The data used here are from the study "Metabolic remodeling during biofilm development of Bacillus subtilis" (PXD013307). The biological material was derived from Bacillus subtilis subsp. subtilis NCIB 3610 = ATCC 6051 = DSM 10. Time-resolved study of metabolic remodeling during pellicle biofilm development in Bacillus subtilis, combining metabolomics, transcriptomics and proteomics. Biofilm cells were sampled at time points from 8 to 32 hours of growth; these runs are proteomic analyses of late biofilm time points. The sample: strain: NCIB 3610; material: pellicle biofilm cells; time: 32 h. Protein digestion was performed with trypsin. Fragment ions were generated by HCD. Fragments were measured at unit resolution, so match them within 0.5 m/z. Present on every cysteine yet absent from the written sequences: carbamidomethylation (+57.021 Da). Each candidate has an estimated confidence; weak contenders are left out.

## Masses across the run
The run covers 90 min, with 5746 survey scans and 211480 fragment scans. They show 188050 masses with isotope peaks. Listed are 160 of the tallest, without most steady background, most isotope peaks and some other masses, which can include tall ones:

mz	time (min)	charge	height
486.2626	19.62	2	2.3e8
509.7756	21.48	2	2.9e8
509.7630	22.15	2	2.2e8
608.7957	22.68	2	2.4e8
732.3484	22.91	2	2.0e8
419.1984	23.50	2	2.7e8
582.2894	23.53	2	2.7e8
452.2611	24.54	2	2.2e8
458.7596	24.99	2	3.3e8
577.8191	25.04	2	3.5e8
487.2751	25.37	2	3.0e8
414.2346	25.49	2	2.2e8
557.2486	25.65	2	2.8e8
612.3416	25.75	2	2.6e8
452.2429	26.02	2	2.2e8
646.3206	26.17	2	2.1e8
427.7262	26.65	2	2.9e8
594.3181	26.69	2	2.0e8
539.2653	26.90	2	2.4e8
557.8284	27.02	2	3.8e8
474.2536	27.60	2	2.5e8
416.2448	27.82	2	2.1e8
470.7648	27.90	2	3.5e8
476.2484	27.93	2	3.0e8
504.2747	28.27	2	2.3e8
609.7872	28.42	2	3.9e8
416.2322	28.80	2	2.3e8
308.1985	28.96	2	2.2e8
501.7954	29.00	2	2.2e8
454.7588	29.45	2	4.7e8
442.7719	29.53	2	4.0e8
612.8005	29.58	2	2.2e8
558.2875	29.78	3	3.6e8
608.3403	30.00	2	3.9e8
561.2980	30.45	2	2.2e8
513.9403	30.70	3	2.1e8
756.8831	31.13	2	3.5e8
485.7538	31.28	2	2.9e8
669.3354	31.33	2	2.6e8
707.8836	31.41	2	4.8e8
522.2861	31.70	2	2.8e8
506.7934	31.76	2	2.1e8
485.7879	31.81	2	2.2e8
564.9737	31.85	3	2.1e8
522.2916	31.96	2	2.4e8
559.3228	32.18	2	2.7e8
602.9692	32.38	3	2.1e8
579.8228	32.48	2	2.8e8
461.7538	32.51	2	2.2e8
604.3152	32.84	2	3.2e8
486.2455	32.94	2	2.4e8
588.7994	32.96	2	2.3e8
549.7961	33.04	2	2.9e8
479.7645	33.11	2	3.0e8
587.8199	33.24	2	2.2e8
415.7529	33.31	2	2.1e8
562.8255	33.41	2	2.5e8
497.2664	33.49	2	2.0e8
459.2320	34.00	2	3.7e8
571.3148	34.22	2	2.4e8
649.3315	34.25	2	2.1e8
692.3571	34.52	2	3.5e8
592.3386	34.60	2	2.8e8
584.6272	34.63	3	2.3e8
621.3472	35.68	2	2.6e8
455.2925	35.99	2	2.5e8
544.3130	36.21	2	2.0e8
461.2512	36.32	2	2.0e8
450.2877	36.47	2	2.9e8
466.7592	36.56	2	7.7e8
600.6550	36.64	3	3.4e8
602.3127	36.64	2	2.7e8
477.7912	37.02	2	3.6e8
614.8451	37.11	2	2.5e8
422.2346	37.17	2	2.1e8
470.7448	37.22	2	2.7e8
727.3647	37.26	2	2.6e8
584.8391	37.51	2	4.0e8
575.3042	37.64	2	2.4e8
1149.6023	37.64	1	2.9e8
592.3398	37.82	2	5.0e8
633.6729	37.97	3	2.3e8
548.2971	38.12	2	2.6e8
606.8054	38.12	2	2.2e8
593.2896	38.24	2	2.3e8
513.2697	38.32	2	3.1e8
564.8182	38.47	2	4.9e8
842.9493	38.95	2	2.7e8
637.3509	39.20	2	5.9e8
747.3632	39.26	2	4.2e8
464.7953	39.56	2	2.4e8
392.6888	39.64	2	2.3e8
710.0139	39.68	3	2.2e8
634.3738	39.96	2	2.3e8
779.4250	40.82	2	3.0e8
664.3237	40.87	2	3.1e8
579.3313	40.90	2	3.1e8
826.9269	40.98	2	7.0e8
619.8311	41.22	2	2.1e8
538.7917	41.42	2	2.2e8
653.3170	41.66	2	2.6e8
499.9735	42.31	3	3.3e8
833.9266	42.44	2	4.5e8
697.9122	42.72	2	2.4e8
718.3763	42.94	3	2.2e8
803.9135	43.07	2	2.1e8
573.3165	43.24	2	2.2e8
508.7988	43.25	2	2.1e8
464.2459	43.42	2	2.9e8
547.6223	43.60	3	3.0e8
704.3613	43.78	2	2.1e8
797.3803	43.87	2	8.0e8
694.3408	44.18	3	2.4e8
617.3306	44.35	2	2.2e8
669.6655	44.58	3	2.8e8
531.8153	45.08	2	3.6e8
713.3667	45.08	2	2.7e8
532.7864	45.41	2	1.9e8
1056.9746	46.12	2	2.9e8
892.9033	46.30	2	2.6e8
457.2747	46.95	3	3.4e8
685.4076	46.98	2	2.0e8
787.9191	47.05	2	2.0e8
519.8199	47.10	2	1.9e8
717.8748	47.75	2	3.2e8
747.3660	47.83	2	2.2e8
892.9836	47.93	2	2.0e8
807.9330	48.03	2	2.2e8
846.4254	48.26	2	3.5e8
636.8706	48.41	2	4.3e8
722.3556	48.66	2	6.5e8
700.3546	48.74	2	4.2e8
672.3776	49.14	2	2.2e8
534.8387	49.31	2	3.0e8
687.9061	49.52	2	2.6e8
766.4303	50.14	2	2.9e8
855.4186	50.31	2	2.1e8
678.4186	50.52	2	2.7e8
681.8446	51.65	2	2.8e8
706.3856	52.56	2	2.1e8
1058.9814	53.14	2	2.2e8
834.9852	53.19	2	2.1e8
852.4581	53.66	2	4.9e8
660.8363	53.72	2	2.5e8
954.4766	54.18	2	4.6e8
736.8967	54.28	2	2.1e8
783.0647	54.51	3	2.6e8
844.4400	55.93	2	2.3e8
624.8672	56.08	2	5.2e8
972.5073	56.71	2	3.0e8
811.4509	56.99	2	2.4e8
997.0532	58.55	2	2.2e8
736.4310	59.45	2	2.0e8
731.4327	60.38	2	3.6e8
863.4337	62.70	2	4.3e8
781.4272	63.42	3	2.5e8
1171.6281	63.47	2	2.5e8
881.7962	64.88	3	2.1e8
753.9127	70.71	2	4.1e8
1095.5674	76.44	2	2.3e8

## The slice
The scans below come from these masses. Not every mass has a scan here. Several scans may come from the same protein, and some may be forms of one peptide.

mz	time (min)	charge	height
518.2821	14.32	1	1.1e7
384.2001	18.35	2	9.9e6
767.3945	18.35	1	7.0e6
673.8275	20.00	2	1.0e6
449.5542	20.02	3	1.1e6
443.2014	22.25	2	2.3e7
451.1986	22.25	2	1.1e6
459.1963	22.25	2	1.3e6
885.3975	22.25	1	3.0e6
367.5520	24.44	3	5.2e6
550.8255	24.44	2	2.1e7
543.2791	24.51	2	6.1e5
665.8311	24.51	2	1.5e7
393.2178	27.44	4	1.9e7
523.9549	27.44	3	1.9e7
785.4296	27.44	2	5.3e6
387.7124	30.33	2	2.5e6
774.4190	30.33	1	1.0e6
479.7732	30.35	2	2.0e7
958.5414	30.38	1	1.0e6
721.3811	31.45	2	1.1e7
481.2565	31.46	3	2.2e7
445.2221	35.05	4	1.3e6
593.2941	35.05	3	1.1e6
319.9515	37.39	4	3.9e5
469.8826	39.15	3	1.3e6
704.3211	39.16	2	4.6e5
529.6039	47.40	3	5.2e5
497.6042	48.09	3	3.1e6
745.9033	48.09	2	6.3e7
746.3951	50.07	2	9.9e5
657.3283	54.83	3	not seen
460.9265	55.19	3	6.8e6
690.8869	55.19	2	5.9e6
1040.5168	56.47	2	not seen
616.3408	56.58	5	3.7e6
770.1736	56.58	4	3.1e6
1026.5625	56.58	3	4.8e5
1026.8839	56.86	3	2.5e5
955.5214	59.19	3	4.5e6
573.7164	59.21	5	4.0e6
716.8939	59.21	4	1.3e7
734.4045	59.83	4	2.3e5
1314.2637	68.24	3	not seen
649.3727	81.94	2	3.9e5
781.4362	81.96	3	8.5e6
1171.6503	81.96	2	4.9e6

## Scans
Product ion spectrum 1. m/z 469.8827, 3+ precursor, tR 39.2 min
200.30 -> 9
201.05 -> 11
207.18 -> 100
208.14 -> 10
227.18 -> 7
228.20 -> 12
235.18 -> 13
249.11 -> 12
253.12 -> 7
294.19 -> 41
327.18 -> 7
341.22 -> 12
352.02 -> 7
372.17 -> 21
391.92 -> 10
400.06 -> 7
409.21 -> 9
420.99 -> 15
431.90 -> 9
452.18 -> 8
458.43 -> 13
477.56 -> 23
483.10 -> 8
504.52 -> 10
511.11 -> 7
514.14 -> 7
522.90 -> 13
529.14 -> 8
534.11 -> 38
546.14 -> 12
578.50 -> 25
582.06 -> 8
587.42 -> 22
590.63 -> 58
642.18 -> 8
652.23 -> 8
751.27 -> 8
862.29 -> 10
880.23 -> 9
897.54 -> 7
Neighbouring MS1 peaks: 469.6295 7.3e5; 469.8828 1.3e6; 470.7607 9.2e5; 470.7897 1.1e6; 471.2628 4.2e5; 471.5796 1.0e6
Sequences that fit:
  SFEFDHVHDFK 0.99
Fragment matches: a2 at 207.18, b2 at 235.18, y2 at 294.19, y6^2+ or y9^3+ at 391.92, y3 at 409.21, b7^2+ at 431.90, b4 at 511.11, y8^2+ at 522.90, y4-NH3 at 529.14, y4 at 546.14, y9-H2O^2+ at 578.50, y9^2+ at 587.42, b7 at 862.29, y7 at 897.54

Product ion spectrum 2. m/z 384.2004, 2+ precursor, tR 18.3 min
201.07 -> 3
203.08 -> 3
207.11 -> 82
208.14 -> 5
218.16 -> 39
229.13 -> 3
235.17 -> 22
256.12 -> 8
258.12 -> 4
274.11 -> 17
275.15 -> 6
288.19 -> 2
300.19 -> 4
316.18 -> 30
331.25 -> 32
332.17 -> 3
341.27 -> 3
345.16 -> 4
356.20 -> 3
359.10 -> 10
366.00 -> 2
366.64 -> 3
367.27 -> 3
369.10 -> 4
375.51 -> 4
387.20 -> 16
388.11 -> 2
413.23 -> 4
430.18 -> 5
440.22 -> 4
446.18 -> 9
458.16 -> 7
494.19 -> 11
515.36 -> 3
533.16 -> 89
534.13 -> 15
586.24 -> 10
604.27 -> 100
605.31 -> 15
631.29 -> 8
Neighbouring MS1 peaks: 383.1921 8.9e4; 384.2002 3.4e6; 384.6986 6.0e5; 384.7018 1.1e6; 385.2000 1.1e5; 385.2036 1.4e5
Sequences that fit:
  YASDLAK 0.90
Fragment matches: y2-NH3 at 201.07, a2 at 207.11, y2 at 218.16, b2 at 235.17, y3 at 331.25, y4 at 446.18, y5 at 533.16, y5 13C at 534.13, y6-H2O at 586.24, y6 at 604.27, y6 13C at 605.31

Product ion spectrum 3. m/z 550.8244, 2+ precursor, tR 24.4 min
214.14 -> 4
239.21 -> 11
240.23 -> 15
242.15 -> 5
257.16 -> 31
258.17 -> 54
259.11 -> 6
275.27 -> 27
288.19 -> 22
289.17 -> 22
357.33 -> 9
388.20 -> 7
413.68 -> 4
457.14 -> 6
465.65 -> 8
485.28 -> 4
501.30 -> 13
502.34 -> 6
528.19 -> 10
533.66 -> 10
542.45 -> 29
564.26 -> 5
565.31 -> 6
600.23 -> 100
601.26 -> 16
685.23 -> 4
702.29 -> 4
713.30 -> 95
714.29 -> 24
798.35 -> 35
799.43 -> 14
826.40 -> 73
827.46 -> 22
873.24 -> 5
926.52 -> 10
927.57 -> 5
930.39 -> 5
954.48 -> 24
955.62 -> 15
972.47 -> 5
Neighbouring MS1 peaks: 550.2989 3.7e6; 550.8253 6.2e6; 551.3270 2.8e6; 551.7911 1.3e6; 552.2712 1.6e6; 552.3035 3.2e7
Sequences that fit:
  GRVTADLIQK 0.99
Fragment matches: b2 at 214.14, y2-H2O at 257.16, y2 at 275.27, b7^2+ at 357.33, y3 at 388.20, b8^2+ at 413.68, a5 at 457.14, b5 at 485.28, y4 at 501.30, b6 at 600.23, b6 13C at 601.26, b7 at 713.30, b7 13C at 714.29, b8 at 826.40, b8 13C at 827.46, a9 at 926.52, b9 at 954.48, b9 13C at 955.62

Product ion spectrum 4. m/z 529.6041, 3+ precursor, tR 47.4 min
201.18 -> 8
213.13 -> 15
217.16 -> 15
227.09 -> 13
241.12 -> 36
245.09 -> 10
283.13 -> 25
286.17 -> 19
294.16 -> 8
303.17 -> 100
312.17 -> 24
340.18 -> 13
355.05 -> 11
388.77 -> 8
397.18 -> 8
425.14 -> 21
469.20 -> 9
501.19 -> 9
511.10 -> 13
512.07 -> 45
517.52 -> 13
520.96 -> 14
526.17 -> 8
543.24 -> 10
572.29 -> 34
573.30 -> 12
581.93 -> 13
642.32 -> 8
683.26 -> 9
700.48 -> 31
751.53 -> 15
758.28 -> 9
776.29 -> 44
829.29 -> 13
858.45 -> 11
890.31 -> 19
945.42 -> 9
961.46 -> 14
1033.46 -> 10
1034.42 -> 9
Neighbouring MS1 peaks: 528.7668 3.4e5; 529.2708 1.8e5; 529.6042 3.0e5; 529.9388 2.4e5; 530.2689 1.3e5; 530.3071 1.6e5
Sequences that fit:
  LT(-h2o)EVEGFEQFLHR 0.55
  LTE(-h2o)VEGFEQFLHR 0.25
  LTEVE(-h2o)GFEQFLHR 0.05
  anything else 0.15
Fragment matches under the best match: y3^2+ or b4^2+ at 213.13, y2-H2O at 294.16, y2 at 312.17, a4 at 397.18, y3 or b4 at 425.14, y8^2+ at 517.52, y4 at 572.29, y4 13C at 573.30, y9^2+ or b10^2+ at 581.93, y5-NH3 at 683.26, y5 at 700.48, b7 at 758.28, y6 at 829.29, y8 at 1033.46

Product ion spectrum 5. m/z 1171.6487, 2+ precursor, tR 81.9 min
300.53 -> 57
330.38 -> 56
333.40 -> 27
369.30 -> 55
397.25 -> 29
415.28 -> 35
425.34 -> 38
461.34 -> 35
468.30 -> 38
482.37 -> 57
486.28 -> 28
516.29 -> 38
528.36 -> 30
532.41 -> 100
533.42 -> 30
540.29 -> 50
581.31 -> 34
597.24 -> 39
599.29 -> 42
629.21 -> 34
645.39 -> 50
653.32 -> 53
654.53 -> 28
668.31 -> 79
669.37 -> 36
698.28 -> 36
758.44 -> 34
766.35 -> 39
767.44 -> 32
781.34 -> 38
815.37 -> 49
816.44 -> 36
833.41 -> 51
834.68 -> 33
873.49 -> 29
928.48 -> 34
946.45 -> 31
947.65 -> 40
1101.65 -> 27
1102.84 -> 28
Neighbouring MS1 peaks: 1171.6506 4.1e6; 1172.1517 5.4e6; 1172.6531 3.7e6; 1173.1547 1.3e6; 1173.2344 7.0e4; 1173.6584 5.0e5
Sequences that fit:
  FSIEGLDALVPVLDDIIAQSVK 0.90
Fragment matches: y3 at 333.40, y4 at 461.34, b5-H2O at 516.29, y5 at 532.41, y5 13C at 533.42, y6 at 645.39, y7 at 758.44, b8-H2O at 815.37, b8 at 833.41, y8 at 873.49, b9-H2O at 928.48, b9 at 946.45, y10 at 1101.65

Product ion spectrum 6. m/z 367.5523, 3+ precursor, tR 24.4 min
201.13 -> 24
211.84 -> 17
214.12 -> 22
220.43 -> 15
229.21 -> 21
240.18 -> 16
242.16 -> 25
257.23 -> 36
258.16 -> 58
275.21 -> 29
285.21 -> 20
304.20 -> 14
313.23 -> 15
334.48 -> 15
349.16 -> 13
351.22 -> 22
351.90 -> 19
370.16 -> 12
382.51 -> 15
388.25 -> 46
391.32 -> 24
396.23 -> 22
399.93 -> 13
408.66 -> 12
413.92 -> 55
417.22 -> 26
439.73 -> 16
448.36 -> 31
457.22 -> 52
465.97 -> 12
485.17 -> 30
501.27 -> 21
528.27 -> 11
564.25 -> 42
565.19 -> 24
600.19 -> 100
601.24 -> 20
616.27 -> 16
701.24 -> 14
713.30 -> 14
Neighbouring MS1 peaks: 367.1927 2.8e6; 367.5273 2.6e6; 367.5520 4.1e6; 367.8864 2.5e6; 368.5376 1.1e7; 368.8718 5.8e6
Same neutral mass as scan 3, in a different charge state and at about the same time. Recurring here: that scan's b2, b5, b6, b7, b8^2+, y2, y3 and y4.
Sequences that fit:
  GRVTADLIQK 0.99
Fragment matches: b2 at 214.12, y2-H2O at 257.23, y2 at 275.21, a3 at 285.21, b3 at 313.23, y3-H2O at 370.16, y3 at 388.25, b4-H2O at 396.23, b8^2+ at 413.92, b5 at 485.17, y4 at 501.27, b6 at 600.19, b6 13C at 601.24, y5 at 616.27, b7 at 713.30

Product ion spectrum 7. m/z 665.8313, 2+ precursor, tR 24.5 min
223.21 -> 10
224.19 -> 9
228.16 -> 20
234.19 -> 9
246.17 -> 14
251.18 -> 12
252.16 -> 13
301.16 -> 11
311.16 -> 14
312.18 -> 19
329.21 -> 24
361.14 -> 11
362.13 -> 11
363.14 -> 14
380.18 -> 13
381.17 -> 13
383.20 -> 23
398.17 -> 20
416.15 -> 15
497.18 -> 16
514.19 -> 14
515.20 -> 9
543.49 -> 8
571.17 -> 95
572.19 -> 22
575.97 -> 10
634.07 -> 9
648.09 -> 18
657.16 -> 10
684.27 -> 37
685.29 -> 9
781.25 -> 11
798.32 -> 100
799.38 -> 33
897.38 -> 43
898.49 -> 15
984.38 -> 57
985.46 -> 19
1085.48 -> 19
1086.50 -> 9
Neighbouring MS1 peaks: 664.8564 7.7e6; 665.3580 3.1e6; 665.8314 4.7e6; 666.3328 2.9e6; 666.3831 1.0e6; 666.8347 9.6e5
Sequences that fit:
  SGTTSVNIGMAHR 0.99
Fragment matches: b3 at 246.17, y2 at 312.18, y3 at 383.20, b5-H2O at 416.15, y4-NH3 at 497.18, y4 at 514.19, y10^2+ at 543.49, y5 at 571.17, y5 13C at 572.19, y6 at 684.27, y6 13C at 685.29, y7 at 798.32, y7 13C at 799.38, y8 at 897.38, y8 13C at 898.49, y9 at 984.38, y9 13C at 985.46, y10 at 1085.48, y10 13C at 1086.50

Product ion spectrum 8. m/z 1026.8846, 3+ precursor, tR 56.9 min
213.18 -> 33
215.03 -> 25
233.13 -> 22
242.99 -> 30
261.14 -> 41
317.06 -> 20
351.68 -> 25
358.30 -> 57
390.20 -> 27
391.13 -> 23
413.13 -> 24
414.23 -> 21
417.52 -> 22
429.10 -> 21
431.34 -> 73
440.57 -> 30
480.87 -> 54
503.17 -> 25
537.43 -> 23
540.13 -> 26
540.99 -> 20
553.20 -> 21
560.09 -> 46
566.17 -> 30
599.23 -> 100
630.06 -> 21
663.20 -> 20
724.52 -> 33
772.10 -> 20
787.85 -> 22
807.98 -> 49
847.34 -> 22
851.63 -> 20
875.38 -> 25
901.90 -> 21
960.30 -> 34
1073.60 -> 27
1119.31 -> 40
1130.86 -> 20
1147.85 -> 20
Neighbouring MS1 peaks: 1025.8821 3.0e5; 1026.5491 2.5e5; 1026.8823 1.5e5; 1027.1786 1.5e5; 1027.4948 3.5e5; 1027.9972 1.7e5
Sequences that fit: no confident match

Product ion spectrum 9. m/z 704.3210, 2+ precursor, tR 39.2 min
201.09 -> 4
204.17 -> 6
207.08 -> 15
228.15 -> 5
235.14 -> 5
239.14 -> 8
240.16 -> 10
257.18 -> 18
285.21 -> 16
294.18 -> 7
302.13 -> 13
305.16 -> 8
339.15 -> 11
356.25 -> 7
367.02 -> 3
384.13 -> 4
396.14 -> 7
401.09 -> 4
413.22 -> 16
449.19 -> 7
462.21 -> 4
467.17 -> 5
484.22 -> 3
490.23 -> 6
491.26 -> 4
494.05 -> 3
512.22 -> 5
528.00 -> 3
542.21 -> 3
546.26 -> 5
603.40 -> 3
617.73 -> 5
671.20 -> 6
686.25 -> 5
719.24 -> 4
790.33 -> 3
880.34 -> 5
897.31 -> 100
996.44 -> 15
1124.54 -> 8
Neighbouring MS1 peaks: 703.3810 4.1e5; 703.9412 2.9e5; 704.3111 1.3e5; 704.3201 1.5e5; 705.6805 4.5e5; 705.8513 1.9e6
Sequences that fit: no peptide assigned

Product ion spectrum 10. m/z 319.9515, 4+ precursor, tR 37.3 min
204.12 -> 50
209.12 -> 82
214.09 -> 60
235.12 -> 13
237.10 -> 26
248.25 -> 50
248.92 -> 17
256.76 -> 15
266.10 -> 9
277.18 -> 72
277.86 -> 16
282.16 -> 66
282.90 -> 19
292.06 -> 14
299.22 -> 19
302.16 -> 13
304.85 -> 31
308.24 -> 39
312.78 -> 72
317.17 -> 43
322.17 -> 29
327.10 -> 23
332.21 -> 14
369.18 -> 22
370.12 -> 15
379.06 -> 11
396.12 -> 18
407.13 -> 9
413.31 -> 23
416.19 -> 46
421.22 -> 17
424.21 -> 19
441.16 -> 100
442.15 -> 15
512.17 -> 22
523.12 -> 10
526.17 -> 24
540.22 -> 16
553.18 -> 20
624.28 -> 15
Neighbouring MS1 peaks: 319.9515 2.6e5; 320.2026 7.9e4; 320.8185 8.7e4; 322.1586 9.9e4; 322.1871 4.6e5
Sequences that fit:
  GRLNVLAHVLGK 0.99
Fragment matches: y2 at 204.12, b2 at 214.09, y5^2+ at 277.18, a3 or y3-H2O at 299.22, y6^2+ at 312.78, y3 at 317.17, b3 or b6^2+ at 327.10, y7^2+ at 369.18, y4 at 416.19, b4 at 441.16, b4 13C at 442.15, b5 at 540.22, y5 at 553.18, y6 at 624.28

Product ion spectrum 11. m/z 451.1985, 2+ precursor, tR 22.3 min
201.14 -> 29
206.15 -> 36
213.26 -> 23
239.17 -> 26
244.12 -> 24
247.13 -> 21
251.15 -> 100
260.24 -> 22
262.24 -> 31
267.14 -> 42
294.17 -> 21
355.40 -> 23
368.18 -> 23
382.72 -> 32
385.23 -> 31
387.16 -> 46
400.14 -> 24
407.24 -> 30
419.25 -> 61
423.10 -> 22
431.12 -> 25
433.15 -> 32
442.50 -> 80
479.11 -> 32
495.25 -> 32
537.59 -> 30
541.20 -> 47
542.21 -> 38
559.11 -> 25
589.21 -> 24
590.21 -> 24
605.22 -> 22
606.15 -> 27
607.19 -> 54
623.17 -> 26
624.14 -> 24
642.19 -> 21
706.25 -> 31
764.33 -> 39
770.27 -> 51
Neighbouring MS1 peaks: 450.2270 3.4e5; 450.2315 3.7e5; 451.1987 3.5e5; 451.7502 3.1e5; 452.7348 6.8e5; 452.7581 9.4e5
Sequences that fit:
  MFQNSM(ox)K 0.75
  M(ox)FQNSMK 0.20
Fragment matches under the best match: a2 at 251.15, y2 at 294.17, b3 at 407.24, precursor-H2O^2+ at 442.50, y4 at 495.25, b5-H2O at 590.21, y5-H2O at 605.22, y5-NH3 at 606.15, y5 at 623.17, y6 at 770.27

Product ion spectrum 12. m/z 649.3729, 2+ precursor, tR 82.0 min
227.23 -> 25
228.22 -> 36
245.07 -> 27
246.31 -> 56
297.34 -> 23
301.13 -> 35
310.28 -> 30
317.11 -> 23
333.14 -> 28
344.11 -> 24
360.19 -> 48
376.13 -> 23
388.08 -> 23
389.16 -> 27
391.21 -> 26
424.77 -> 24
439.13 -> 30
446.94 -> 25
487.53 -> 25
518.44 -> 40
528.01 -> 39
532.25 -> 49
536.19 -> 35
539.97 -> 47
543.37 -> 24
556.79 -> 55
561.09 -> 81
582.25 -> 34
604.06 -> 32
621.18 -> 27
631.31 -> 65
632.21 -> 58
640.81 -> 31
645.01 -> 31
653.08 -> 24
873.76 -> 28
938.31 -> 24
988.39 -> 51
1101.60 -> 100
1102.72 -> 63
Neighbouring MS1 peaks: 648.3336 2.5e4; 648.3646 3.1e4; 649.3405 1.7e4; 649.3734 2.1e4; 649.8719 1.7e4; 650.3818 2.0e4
Relative to scan 5, the neutral mass is about 1044.55 Da lighter. The two peak together, so the shorter may have broken off the longer in the ion source. The peaks in common include scan 5's y3, y5 and y10.
Sequences that fit:
  PVLDDIIAQSVK 0.99
Fragment matches: y2-H2O at 228.22, y2 at 246.31, b3 at 310.28, y3 at 333.14, y5 at 532.25, b5 at 539.97, b6 at 653.08, y9 at 988.39, y10 at 1101.60, y10 13C at 1102.72

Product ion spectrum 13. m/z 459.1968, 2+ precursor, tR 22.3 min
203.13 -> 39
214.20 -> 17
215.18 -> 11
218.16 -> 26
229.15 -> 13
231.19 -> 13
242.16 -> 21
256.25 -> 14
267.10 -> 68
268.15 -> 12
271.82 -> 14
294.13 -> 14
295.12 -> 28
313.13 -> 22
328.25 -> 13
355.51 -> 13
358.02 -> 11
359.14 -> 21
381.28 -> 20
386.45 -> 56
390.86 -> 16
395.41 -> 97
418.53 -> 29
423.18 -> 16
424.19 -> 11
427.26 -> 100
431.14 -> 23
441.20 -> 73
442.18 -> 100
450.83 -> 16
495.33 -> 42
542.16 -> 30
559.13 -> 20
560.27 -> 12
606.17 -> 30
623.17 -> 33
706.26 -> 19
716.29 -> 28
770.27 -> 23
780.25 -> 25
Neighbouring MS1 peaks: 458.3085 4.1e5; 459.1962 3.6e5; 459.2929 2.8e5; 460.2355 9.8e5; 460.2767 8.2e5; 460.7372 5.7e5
Sequences that fit:
  M(ox)FQNSM(ox)K 0.99
Fragment matches: a2 at 267.10, y2 at 294.13, b2 at 295.12, y3 at 381.28, a3 at 395.41, b3 at 423.18, y4 at 495.33, b5-H2O or y5-NH3 at 606.17, y5 at 623.17, y6 at 770.27

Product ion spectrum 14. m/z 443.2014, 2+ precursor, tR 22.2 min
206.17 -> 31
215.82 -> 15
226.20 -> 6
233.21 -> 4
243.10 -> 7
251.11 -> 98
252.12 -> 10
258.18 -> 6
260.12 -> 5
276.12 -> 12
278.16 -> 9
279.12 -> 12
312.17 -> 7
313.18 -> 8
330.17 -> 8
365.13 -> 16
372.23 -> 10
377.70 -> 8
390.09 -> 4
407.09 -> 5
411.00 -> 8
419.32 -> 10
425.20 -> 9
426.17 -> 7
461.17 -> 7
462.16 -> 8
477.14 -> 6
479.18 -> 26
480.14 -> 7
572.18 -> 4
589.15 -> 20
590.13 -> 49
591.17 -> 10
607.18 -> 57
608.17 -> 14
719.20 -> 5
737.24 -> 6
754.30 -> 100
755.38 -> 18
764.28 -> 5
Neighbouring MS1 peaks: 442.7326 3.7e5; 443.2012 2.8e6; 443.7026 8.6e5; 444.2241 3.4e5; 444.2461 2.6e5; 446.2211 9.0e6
Sequences that fit:
  MFQNSMK 0.99
Fragment matches: a2 at 251.11, y2-H2O at 260.12, y2 at 278.16, b2 at 279.12, y3 at 365.13, y6^2+ at 377.70, b3-NH3 at 390.09, b3 at 407.09, y4-H2O at 461.17, y4-NH3 at 462.16, y4 at 479.18, y4 13C at 480.14, y5-H2O at 589.15, b5-H2O or y5-NH3 at 590.13, y5 at 607.18, y6-NH3 at 737.24, y6 at 754.30, y6 13C at 755.38

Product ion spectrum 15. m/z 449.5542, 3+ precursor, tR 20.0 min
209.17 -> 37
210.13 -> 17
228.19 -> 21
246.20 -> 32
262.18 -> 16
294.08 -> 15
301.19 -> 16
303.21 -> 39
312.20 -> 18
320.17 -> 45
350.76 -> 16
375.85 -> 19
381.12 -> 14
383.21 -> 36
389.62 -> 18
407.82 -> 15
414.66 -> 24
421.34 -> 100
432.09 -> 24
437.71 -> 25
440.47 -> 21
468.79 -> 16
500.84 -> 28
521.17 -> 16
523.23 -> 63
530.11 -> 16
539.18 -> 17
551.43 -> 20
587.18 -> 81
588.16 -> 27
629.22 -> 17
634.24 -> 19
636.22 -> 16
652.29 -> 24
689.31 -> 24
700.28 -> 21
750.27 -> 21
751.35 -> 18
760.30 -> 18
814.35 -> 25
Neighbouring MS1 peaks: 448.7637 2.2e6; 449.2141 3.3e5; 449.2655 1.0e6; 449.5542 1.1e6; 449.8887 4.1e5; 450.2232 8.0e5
Compared with scan 7, the neutral mass is about 15.99 Da heavier. Shared peaks include scan 7's b3, y2 and y3. Moved by the same mass, divided by the ion's charge: that scan's y4 to 530.11, y5 to 587.18, y6 to 700.28, y7 to 814.35, y10^2+ to 551.43.
Sequences that fit:
  SGTTSVNIGM(ox)AHR 0.99
Fragment matches: b3 at 246.20, y2-H2O or y5^2+ at 294.08, y2 at 312.20, y6^2+ at 350.76, b8^2+ at 381.12, y3 at 383.21, y7^2+ at 407.82, y9^2+ at 500.84, y4 at 530.11, y10^2+ at 551.43, y5 at 587.18, y5 13C at 588.16, b7-H2O at 629.22, y6 at 700.28, b8 at 760.30, y7 at 814.35

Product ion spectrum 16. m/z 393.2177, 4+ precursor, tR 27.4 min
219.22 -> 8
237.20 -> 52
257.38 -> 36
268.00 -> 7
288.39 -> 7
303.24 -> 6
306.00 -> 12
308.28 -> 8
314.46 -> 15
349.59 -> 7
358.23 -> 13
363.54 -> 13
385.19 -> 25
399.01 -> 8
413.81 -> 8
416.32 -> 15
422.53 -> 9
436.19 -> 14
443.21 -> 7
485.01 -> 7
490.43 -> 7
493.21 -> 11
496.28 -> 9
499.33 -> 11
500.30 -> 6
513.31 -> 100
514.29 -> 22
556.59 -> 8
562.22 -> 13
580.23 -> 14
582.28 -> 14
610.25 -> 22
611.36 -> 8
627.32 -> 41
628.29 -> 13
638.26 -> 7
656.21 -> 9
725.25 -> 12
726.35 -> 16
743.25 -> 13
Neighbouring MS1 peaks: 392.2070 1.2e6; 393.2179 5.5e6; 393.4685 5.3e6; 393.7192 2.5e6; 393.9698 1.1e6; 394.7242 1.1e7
Sequences that fit:
  TYGHLNASVNPLRK 0.99
Fragment matches: a2 at 237.20, y4^2+ at 257.38, y2 at 303.24, b8-H2O^2+ at 413.81, y3 at 416.32, b8^2+ at 422.53, y12^3+ at 436.19, y8^2+ at 443.21, y13^3+ at 490.43, y4-NH3 at 496.28, y4 at 513.31, y4 13C at 514.29, y10^2+ at 556.59, y5-NH3 at 610.25, y5-NH3 13C at 611.36, y5 at 627.32, y5 13C at 628.29, y6 at 726.35

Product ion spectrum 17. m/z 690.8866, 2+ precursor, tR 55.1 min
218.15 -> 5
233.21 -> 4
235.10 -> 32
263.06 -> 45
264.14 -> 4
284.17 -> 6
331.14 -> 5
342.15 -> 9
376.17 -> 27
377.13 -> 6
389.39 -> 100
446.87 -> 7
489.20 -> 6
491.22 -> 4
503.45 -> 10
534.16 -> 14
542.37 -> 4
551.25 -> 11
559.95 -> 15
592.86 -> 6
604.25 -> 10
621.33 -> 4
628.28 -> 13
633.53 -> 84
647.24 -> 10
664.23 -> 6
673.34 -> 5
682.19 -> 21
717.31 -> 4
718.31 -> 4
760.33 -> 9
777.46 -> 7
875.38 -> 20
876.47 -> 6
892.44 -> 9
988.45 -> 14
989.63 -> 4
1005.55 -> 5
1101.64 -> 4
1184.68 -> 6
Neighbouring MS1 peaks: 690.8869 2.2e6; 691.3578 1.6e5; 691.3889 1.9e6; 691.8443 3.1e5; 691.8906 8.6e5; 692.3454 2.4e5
Sequences that fit:
  DFLIDLIGYRR 0.99
Fragment matches: a2 at 235.10, b2 at 263.06, y2 at 331.14, b3 at 376.17, b3 13C at 377.13, y6^2+ at 389.39, y7^2+ at 446.87, b4 at 489.20, y8^2+ at 503.45, y4-NH3 at 534.16, y4 at 551.25, y9^2+ at 559.95, b5 at 604.25, y10^2+ at 633.53, y5-NH3 at 647.24, y5 at 664.23, b6 at 717.31, y6-NH3 at 760.33, y6 at 777.46, y7-NH3 at 875.38, y7-NH3 13C at 876.47, y7 at 892.44, y8-NH3 at 988.45, y8-NH3 13C at 989.63, y8 at 1005.55, y9-NH3 at 1101.64

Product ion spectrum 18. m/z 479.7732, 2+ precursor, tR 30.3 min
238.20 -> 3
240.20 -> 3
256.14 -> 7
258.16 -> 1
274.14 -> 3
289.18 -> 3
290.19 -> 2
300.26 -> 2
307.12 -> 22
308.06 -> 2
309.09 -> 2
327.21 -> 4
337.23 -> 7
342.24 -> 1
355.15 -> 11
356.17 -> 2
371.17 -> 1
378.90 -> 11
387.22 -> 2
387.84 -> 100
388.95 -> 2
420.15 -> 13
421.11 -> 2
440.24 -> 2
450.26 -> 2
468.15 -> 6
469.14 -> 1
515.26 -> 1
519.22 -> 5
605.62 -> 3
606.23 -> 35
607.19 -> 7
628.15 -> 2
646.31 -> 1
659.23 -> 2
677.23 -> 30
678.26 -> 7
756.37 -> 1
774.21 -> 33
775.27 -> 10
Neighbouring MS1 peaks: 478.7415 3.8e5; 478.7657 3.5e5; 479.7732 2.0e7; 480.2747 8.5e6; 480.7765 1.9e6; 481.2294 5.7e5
Sequences that fit:
  AIPASVICK 0.99
Fragment matches: y2-H2O at 289.18, y2 at 307.12, y7-H2O^2+ at 378.90, y7^2+ at 387.84, y3 at 420.15, y3 13C at 421.11, b5 at 440.24, y4 at 519.22, y5 at 606.23, y5 13C at 607.19, y6 at 677.23, y6 13C at 678.26, y7 at 774.21, y7 13C at 775.27

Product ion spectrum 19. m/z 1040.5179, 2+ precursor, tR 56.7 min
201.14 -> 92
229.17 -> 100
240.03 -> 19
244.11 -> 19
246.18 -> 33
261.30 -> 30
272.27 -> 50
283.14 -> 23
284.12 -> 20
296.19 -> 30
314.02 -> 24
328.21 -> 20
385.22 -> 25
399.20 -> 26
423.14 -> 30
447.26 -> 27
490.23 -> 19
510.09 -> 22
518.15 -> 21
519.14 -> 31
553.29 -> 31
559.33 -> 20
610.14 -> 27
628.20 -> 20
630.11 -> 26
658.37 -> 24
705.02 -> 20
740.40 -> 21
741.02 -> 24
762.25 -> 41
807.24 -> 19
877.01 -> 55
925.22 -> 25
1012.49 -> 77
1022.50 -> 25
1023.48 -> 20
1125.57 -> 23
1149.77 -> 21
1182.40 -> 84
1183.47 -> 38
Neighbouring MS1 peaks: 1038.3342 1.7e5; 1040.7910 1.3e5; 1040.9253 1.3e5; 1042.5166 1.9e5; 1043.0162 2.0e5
Sequences that fit:
  DLVPSEGSIGISYGWTGDVK 0.99
Fragment matches: a2 at 201.14, b2 at 229.17, y2 at 246.18, b3 at 328.21, y5 at 519.14, y6 at 705.02, y7 at 762.25, y17^2+ at 877.01, y8 at 925.22, y9 at 1012.49, y10 at 1125.57, y11 at 1182.40, y11 13C at 1183.47

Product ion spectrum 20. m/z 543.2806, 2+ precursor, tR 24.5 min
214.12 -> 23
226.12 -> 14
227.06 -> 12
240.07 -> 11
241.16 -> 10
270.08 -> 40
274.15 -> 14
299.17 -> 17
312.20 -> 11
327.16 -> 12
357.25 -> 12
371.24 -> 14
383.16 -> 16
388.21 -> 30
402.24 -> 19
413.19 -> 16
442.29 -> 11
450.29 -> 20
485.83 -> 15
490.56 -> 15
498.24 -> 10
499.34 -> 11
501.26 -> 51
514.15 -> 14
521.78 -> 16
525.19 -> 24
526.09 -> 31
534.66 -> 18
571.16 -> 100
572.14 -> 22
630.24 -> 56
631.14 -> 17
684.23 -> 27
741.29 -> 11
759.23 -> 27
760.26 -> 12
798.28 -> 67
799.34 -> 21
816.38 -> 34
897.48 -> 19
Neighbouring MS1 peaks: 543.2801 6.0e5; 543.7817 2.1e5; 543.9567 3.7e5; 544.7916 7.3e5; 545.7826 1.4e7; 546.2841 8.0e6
Against scan 7, the neutral mass is about 245.10 Da lighter. The two peak together, so the shorter may have broken off the longer in the ion source. Recurring here: that scan's y2, y3, y4, y5, y6, y7 and y8.
Sequences that fit:
  TSVNIGMAHR 0.99
Fragment matches: b3-H2O at 270.08, y2 at 312.20, y3 at 383.16, b4 at 402.24, b5-NH3 at 498.24, y4 at 514.15, y5 at 571.16, y6 at 684.23, y7 at 798.28, y7 13C at 799.34, y8 at 897.48

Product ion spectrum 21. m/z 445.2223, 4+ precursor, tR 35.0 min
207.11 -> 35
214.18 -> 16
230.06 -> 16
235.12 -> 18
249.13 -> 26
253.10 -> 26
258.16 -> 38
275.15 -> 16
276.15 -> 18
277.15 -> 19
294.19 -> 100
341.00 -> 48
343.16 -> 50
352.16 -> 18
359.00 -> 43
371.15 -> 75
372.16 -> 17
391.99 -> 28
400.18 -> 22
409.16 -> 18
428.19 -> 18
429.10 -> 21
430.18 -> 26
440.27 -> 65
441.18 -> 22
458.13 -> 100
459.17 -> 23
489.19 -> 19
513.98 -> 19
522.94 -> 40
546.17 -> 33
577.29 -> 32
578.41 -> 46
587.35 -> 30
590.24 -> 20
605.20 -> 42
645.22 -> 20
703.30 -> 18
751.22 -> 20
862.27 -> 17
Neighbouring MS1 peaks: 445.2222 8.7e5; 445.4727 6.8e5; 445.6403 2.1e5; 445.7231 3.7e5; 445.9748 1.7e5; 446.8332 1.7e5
Against scan 1, this peptide measures about 370.23 Da heavier. Shared peaks include that scan's y2, y3, y4, y8^2+ and y9^2+. Moved by the same mass: that scan's b2 to 605.20 (b5 here).
Sequences that fit:
  RTISFEFDHVHDFK 0.99
Fragment matches: a2 or b4^2+ at 230.06, b2 at 258.16, y2-H2O at 276.15, y2-NH3 at 277.15, y2 at 294.19, a3 at 343.16, b3 at 371.15, b3 13C at 372.16, y3 at 409.16, a4 at 430.18, b4 at 458.13, b4 13C at 459.17, y8^2+ at 522.94, y4 at 546.17, y9^2+ at 587.35, b5 at 605.20, y5 at 645.22

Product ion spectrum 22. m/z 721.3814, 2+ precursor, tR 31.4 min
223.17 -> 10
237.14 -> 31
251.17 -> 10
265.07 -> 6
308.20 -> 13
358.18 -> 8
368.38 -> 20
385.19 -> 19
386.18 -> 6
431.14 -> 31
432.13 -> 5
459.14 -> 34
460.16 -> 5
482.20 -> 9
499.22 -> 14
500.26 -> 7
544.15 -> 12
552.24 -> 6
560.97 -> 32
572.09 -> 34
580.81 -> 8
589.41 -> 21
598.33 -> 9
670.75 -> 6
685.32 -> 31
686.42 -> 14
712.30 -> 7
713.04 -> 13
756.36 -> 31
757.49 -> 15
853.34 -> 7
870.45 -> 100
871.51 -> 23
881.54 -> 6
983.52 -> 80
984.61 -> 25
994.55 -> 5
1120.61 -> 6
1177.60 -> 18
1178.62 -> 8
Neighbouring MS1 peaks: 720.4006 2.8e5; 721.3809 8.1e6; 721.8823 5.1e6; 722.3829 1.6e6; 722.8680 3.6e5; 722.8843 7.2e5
Against scan 16, the neutral mass is about 128.09 Da lighter. Shifted by that mass: scan 16's y4 to 385.19 (y3 here), y5 to 499.22 (y4 here), y6 to 598.33 (y5 here).
Sequences that fit:
  TYGHLNASVNPLR 0.99
Fragment matches: a2 at 237.14, b2 at 265.07, y3 at 385.19, y3 13C at 386.18, a4 at 431.14, b4 at 459.14, b4 13C at 460.16, y4-NH3 at 482.20, y4 at 499.22, a5 at 544.15, y10^2+ at 560.97, b5 at 572.09, y11^2+ at 589.41, y5 at 598.33, y12^2+ at 670.75, y6 at 685.32, y6 13C at 686.42, precursor-H2O^2+ at 712.30, y7 at 756.36, y7 13C at 757.49, y8-NH3 at 853.34, y8 at 870.45, y8 13C at 871.51, y9 at 983.52, y9 13C at 984.61, y10 at 1120.61, y11 at 1177.60, y11 13C at 1178.62

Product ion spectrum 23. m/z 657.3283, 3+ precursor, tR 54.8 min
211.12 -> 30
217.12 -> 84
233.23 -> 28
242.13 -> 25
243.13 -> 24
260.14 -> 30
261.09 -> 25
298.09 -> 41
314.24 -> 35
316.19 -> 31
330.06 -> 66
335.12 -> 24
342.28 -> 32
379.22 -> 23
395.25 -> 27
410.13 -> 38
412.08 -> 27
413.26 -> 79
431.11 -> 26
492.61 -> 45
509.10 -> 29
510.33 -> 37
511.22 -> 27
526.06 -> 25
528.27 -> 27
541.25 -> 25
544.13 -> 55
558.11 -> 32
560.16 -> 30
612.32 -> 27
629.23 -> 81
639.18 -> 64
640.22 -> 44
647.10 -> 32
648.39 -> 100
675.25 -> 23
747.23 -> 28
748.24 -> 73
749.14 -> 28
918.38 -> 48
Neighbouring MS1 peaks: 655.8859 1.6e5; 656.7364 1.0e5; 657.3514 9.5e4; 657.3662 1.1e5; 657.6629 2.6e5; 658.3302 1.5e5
Sequences that fit:
  SELFPLSDYGLTEEEIK 0.99
Fragment matches: b2 at 217.12, y2-H2O at 242.13, y2 at 260.14, b3 at 330.06, y7^2+ at 431.11, y9^2+ at 541.25, y5 at 647.10, y13^2+ at 747.23, y6 at 748.24, y6 13C at 749.14, y8 at 918.38

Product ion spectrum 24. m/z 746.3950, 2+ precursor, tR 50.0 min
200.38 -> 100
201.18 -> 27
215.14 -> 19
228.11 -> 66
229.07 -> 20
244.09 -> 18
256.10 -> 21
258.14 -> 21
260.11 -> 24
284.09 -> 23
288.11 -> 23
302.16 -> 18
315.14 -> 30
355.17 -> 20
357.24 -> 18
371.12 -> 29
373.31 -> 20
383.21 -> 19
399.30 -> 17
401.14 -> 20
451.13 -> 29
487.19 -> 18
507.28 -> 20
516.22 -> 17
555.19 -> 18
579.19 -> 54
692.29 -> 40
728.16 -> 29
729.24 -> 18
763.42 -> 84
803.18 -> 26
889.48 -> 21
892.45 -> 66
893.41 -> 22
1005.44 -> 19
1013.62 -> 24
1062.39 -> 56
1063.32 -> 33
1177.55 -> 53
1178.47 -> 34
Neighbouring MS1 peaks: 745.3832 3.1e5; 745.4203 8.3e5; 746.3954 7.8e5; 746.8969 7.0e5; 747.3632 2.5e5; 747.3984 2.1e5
Sequences that fit:
  NISN(deam)GLEAIQYLR 0.98
Fragment matches: b2 at 228.11, y2 at 288.11, b3 at 315.14, y3 at 451.13, b5 at 487.19, y4 at 579.19, y5 at 692.29, y6 at 763.42, y7 at 892.45, y7 13C at 893.41, y8 at 1005.44, y9 at 1062.39, y9 13C at 1063.32, y10 at 1177.55, y10 13C at 1178.47

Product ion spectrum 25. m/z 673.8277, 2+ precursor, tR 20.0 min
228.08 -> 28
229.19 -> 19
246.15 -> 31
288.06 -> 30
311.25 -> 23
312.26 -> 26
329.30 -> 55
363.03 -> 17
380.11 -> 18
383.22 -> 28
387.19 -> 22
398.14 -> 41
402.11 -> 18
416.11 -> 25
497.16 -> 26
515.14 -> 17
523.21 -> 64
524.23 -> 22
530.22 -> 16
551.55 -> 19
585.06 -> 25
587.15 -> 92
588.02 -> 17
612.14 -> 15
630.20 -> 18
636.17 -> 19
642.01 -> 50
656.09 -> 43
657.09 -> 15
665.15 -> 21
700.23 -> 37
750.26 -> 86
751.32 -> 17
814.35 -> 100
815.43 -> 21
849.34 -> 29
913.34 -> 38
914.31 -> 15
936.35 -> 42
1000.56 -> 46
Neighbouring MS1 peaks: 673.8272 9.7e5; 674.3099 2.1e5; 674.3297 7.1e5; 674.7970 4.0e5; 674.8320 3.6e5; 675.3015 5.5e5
The same neutral mass as scan 15, at another charge and at about the same time. Shared peaks include that scan's b3, y2, y3, y4, y5, y6, y7 and y10^2+.
Sequences that fit:
  SGTTSVNIGM(ox)AHR 0.99
Fragment matches: b3-H2O at 228.08, b3 at 246.15, y2 at 312.26, y3 at 383.22, b5-H2O at 416.11, b6-H2O at 515.14, y4 at 530.22, y10^2+ at 551.55, y5 at 587.15, y5 13C at 588.02, b7-NH3 or y12^2+ at 630.20, precursor-H2O^2+ at 665.15, y6 at 700.23, y7 at 814.35, y7 13C at 815.43, y8 at 913.34, y8 13C at 914.31, y9 at 1000.56

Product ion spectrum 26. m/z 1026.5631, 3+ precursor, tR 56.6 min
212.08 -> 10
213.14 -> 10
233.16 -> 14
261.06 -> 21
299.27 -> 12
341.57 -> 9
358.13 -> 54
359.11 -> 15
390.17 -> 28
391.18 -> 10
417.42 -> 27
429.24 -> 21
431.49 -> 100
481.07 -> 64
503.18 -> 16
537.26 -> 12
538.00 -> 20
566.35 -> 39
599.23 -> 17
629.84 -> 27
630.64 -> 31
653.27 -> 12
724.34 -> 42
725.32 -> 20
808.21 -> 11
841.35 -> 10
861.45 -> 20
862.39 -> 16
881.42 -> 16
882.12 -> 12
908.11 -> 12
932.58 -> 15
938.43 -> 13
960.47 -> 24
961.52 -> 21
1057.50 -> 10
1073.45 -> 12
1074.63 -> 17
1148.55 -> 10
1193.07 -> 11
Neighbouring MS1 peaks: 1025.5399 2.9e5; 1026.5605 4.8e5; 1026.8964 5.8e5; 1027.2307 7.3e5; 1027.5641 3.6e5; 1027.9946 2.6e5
Sequences that fit:
  GRLNVLAHVLGKPYEIIFSEFQHAPNK 0.99
Fragment matches: y2 at 261.06, y3 at 358.13, y3 13C at 359.11, y4 at 429.24, b8^2+ at 431.49, b9^2+ at 481.07, b10^2+ at 537.26, y5 at 566.35, b12^2+ at 629.84, b6 at 653.27, b7 at 724.34, b7 13C at 725.32, y7 at 841.35, b8 at 861.45, b16^2+ at 881.42, b9 at 960.47, y9 at 1057.50, b10 at 1073.45, b21^2+ at 1193.07

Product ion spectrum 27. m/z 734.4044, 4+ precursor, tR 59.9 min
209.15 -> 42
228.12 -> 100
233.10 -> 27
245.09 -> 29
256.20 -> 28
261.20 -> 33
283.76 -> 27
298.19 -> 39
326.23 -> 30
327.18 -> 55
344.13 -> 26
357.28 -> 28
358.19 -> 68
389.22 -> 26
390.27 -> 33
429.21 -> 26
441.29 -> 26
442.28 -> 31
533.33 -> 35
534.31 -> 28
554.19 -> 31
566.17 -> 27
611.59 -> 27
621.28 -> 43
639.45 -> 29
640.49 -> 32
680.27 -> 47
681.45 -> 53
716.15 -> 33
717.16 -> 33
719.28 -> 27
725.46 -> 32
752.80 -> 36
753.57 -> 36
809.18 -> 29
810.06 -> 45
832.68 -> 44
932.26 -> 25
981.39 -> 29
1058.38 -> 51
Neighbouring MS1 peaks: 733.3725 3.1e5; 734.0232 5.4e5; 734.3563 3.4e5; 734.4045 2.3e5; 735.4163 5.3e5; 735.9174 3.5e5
Sequences that fit:
  LNVLAHVLGK(but)PYEIIFSEFQHAPNK 0.30
  anything else 0.70
Fragment matches: b2 at 228.12, b5^2+ at 256.20, y2 at 261.20, y5^2+ at 283.76, b3 at 327.18, y3 at 358.19, y4 at 429.21, y5 at 566.17, y12^2+ at 716.15, b13^2+ at 752.80, y20^3+ or b14^2+ at 809.18, y21^3+ at 832.68

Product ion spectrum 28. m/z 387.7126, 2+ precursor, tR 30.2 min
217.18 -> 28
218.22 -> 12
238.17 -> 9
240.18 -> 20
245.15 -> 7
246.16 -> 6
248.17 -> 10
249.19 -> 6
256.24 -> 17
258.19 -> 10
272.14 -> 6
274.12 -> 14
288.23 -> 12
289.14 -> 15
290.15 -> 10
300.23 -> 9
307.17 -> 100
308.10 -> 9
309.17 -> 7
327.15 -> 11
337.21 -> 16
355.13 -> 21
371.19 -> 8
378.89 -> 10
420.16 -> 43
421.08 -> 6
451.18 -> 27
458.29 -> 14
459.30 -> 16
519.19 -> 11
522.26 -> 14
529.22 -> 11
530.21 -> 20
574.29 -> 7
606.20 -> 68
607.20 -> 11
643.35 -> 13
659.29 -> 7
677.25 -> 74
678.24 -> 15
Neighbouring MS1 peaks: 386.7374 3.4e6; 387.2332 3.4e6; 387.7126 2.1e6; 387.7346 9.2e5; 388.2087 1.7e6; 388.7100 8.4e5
Compared with scan 18, this peptide measures about 184.12 Da lighter. The two peak together, so the shorter may have broken off the longer in the ion source. Recurring here: that scan's y2, y3, y4, y5 and y6. Moved by the same mass: scan 18's b5 to 256.24 (b3 here).
Sequences that fit:
  PASVICK 0.99
Fragment matches: b3-H2O at 238.17, b3 at 256.24, y2-H2O at 289.14, y2 at 307.17, b4-H2O at 337.21, b4 at 355.13, precursor-H2O^2+ at 378.89, y3 at 420.16, y3 13C at 421.08, y4 at 519.19, y5 at 606.20, y5 13C at 607.20, y6-H2O at 659.29, y6 at 677.25, y6 13C at 678.24

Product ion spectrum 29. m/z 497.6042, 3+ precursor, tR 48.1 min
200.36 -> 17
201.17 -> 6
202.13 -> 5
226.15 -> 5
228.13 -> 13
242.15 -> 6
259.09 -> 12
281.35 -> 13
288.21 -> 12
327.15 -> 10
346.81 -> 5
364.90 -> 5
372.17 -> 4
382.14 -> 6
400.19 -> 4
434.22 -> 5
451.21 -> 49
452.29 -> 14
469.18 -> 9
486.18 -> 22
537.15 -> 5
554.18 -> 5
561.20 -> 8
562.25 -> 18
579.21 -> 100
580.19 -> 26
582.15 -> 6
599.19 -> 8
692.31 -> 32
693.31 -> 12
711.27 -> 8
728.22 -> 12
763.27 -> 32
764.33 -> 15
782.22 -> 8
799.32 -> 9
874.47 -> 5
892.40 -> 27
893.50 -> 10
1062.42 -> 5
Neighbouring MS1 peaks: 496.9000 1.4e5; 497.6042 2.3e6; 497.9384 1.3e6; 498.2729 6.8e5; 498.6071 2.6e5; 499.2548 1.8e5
Compared with scan 24, this peptide measures about 0.98 Da lighter. The peaks in common include scan 24's b2, y2, y3, y4, y5, y6, y7 and y9.
Sequences that fit:
  NISNGLEAIQYLR 0.99
Fragment matches: y3^2+ at 226.15, b2 at 228.13, y2 at 288.21, y5^2+ at 346.81, b7^2+ at 364.90, y6^2+ at 382.14, b8^2+ at 400.19, y3-NH3 at 434.22, y3 at 451.21, y3 13C at 452.29, b5-NH3 at 469.18, b5 at 486.18, y4-H2O at 561.20, y4-NH3 at 562.25, y4 at 579.21, y4 13C at 580.19, b6-NH3 at 582.15, b6 at 599.19, y5 at 692.31, y5 13C at 693.31, b7-NH3 at 711.27, b7 at 728.22, y6 at 763.27, y6 13C at 764.33, b8-NH3 at 782.22, b8 at 799.32, y7-H2O at 874.47, y7 at 892.40, y7 13C at 893.50, y9 at 1062.42

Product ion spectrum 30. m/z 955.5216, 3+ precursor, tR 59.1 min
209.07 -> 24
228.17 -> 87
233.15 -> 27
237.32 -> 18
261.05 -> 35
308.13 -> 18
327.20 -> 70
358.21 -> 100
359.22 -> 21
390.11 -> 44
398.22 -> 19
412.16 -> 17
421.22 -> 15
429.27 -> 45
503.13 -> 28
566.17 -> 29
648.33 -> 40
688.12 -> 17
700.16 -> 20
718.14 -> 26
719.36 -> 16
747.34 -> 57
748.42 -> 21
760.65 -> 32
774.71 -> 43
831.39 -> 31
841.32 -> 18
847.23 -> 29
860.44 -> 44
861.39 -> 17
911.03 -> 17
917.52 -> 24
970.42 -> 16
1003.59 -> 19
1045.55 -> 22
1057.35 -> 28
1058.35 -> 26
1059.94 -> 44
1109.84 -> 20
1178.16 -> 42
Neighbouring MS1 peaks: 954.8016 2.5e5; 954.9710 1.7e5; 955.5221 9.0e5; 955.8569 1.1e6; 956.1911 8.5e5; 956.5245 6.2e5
Compared with scan 26, the neutral mass is about 213.12 Da lighter. The peaks in common include that scan's y2, y3, y4, y5, y7 and y9. Shifted by that mass, divided by the ion's charge: that scan's b8 to 648.33 (b6 here), b9 to 747.34 (b7 here), b10 to 860.44 (b8 here), b16^2+ to 774.71 (b14^2+ here).
Sequences that fit:
  LNVLAHVLGKPYEIIFSEFQHAPNK 0.99
Fragment matches: b2 at 228.17, y2 at 261.05, b3 at 327.20, y3 at 358.21, y3 13C at 359.22, y4-NH3 or a4 at 412.16, y7^2+ at 421.22, y4 at 429.27, y5 at 566.17, b6 at 648.33, b13^2+ at 718.14, b7 at 747.34, b7 13C at 748.42, b14^2+ at 774.71, b15^2+ at 831.39, y7 at 841.32, b8 at 860.44, b8 13C at 861.39, b9 at 917.52, y8 at 970.42, b10 at 1045.55, y9 at 1057.35, y18^2+ at 1059.94

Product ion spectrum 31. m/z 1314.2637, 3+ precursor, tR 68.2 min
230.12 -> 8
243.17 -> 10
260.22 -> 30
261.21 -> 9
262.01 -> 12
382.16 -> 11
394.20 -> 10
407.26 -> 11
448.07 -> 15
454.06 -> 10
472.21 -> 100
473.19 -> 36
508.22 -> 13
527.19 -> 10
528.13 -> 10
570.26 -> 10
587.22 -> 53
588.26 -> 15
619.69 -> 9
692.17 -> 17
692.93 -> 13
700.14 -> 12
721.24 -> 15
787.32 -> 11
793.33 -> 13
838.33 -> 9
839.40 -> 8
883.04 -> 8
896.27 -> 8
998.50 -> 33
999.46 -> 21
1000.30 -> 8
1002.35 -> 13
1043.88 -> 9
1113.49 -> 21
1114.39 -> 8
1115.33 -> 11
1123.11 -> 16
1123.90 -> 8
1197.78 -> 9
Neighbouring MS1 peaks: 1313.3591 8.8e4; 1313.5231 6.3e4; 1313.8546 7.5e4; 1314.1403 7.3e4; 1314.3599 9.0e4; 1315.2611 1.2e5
Sequences that fit:
  M(ox)NWEDFYGPNLGYALELYDQYTQDPNSIDPDLK 0.90
Fragment matches: y2-NH3 at 243.17, y2 at 260.22, b2 at 262.01, y7^2+ at 394.20, b3 at 448.07, y4 at 472.21, y4 13C at 473.19, y5-NH3 at 570.26, y5 at 587.22, y5 13C at 588.26, b5 at 692.17, y7 at 787.32, y9 at 998.50, y9 13C at 999.46, b7 at 1002.35, y10 at 1113.49, y10 13C at 1114.39

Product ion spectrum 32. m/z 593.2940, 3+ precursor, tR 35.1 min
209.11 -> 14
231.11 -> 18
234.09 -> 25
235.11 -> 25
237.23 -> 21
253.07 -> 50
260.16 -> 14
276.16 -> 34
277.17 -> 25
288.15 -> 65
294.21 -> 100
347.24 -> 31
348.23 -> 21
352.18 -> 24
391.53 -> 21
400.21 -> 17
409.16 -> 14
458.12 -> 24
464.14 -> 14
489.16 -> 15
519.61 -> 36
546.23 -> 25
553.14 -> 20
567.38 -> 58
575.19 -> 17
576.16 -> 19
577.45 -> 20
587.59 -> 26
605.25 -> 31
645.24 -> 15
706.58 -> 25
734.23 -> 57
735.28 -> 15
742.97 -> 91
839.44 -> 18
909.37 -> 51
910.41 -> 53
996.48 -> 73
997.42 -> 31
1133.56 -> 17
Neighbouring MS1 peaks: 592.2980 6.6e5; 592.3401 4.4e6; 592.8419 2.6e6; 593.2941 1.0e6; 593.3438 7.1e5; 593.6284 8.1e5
Same neutral mass as scan 21, at another charge and at about the same time. Recurring here: scan 21's b4, b5, y2, y3, y4 and y5.
Sequences that fit:
  RTISFEFDHVHDFK 0.99
Fragment matches: y2-H2O at 276.16, y2 at 294.21, y3 at 409.16, b4 at 458.12, y4 at 546.23, b9^2+ at 567.38, b5 at 605.25, y5 at 645.24, b6 at 734.23, b6 13C at 735.28, b12^2+ at 742.97, b8 at 996.48, b8 13C at 997.42, b9 at 1133.56

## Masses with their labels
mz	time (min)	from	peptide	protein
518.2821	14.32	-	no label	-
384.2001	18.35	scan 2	YASDLAK	odhA
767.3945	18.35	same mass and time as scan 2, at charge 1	YASDLAK	odhA
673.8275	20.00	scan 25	SGTTSVNIGM(ox)AHR	odhA
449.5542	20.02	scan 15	SGTTSVNIGM(ox)AHR	odhA
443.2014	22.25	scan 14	MFQNSMK	odhA
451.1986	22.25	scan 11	MFQNSM(ox)K (site uncertain)	odhA
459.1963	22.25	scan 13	M(ox)FQNSM(ox)K	odhA
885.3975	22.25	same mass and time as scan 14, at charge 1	MFQNSMK	odhA
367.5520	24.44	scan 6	GRVTADLIQK	odhA
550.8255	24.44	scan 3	GRVTADLIQK	odhA
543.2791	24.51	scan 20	TSVNIGMAHR	odhA
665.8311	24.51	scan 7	SGTTSVNIGMAHR	odhA
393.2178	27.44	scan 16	TYGHLNASVNPLRK	odhA
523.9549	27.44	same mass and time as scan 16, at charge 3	TYGHLNASVNPLRK	odhA
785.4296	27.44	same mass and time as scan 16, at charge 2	TYGHLNASVNPLRK	odhA
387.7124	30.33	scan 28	PASVICK	odhA
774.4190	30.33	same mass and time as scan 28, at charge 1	PASVICK	odhA
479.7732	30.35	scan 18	AIPASVICK	odhA
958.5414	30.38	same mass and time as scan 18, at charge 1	AIPASVICK	odhA
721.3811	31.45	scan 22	TYGHLNASVNPLR	odhA
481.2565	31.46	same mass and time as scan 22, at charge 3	TYGHLNASVNPLR	odhA
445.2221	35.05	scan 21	RTISFEFDHVHDFK	odhA
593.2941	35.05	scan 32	RTISFEFDHVHDFK	odhA
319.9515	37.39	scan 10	GRLNVLAHVLGK	odhA
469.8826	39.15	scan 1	SFEFDHVHDFK	odhA
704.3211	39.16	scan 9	no label	-
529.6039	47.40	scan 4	LT(-h2o)EVEGFEQFLHR (site uncertain)	odhA
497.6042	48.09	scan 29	NISNGLEAIQYLR	odhA
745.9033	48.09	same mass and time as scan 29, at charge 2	NISNGLEAIQYLR	odhA
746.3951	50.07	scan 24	NISN(deam)GLEAIQYLR	odhA
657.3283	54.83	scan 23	SELFPLSDYGLTEEEIK	odhA
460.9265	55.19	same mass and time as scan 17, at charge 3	DFLIDLIGYRR	odhA
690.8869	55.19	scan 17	DFLIDLIGYRR	odhA
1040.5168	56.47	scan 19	DLVPSEGSIGISYGWTGDVK	odhA
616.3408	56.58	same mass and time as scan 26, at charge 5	GRLNVLAHVLGKPYEIIFSEFQHAPNK	odhA
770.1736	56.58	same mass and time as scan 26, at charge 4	GRLNVLAHVLGKPYEIIFSEFQHAPNK	odhA
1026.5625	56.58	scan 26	GRLNVLAHVLGKPYEIIFSEFQHAPNK	odhA
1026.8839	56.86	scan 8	no label	-
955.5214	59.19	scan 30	LNVLAHVLGKPYEIIFSEFQHAPNK	odhA
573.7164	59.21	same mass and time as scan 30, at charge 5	LNVLAHVLGKPYEIIFSEFQHAPNK	odhA
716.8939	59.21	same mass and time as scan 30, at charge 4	LNVLAHVLGKPYEIIFSEFQHAPNK	odhA
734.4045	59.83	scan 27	LNVLAHVLGK(but)PYEIIFSEFQHAPNK (only a guess)	odhA, if the peptide is right
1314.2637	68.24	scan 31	M(ox)NWEDFYGPNLGYALELYDQYTQDPNSIDPDLK	odhA
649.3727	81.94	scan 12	PVLDDIIAQSVK	odhA
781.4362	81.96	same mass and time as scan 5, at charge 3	FSIEGLDALVPVLDDIIAQSVK	odhA
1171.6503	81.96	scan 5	FSIEGLDALVPVLDDIIAQSVK	odhA

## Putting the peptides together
- Scans 1, 2, 3, 4, 5, 6, 7, 10, 11, 12, 13, 14, 15, 16, 17, 18, 19, 20, 21, 22, 23, 24, 25, 26, 28, 29, 30, 31 and 32: 22 peptides of 2-oxoglutarate dehydrogenase E1 component (odhA, P23129). These scans cover residues 1-7, 10-42, 65-74, 87-100, 105-130, 135-147, 152-165, 195-207, 215-296, 412-418 and 452-462 of its 944 residues. Scan 27 may belong here too.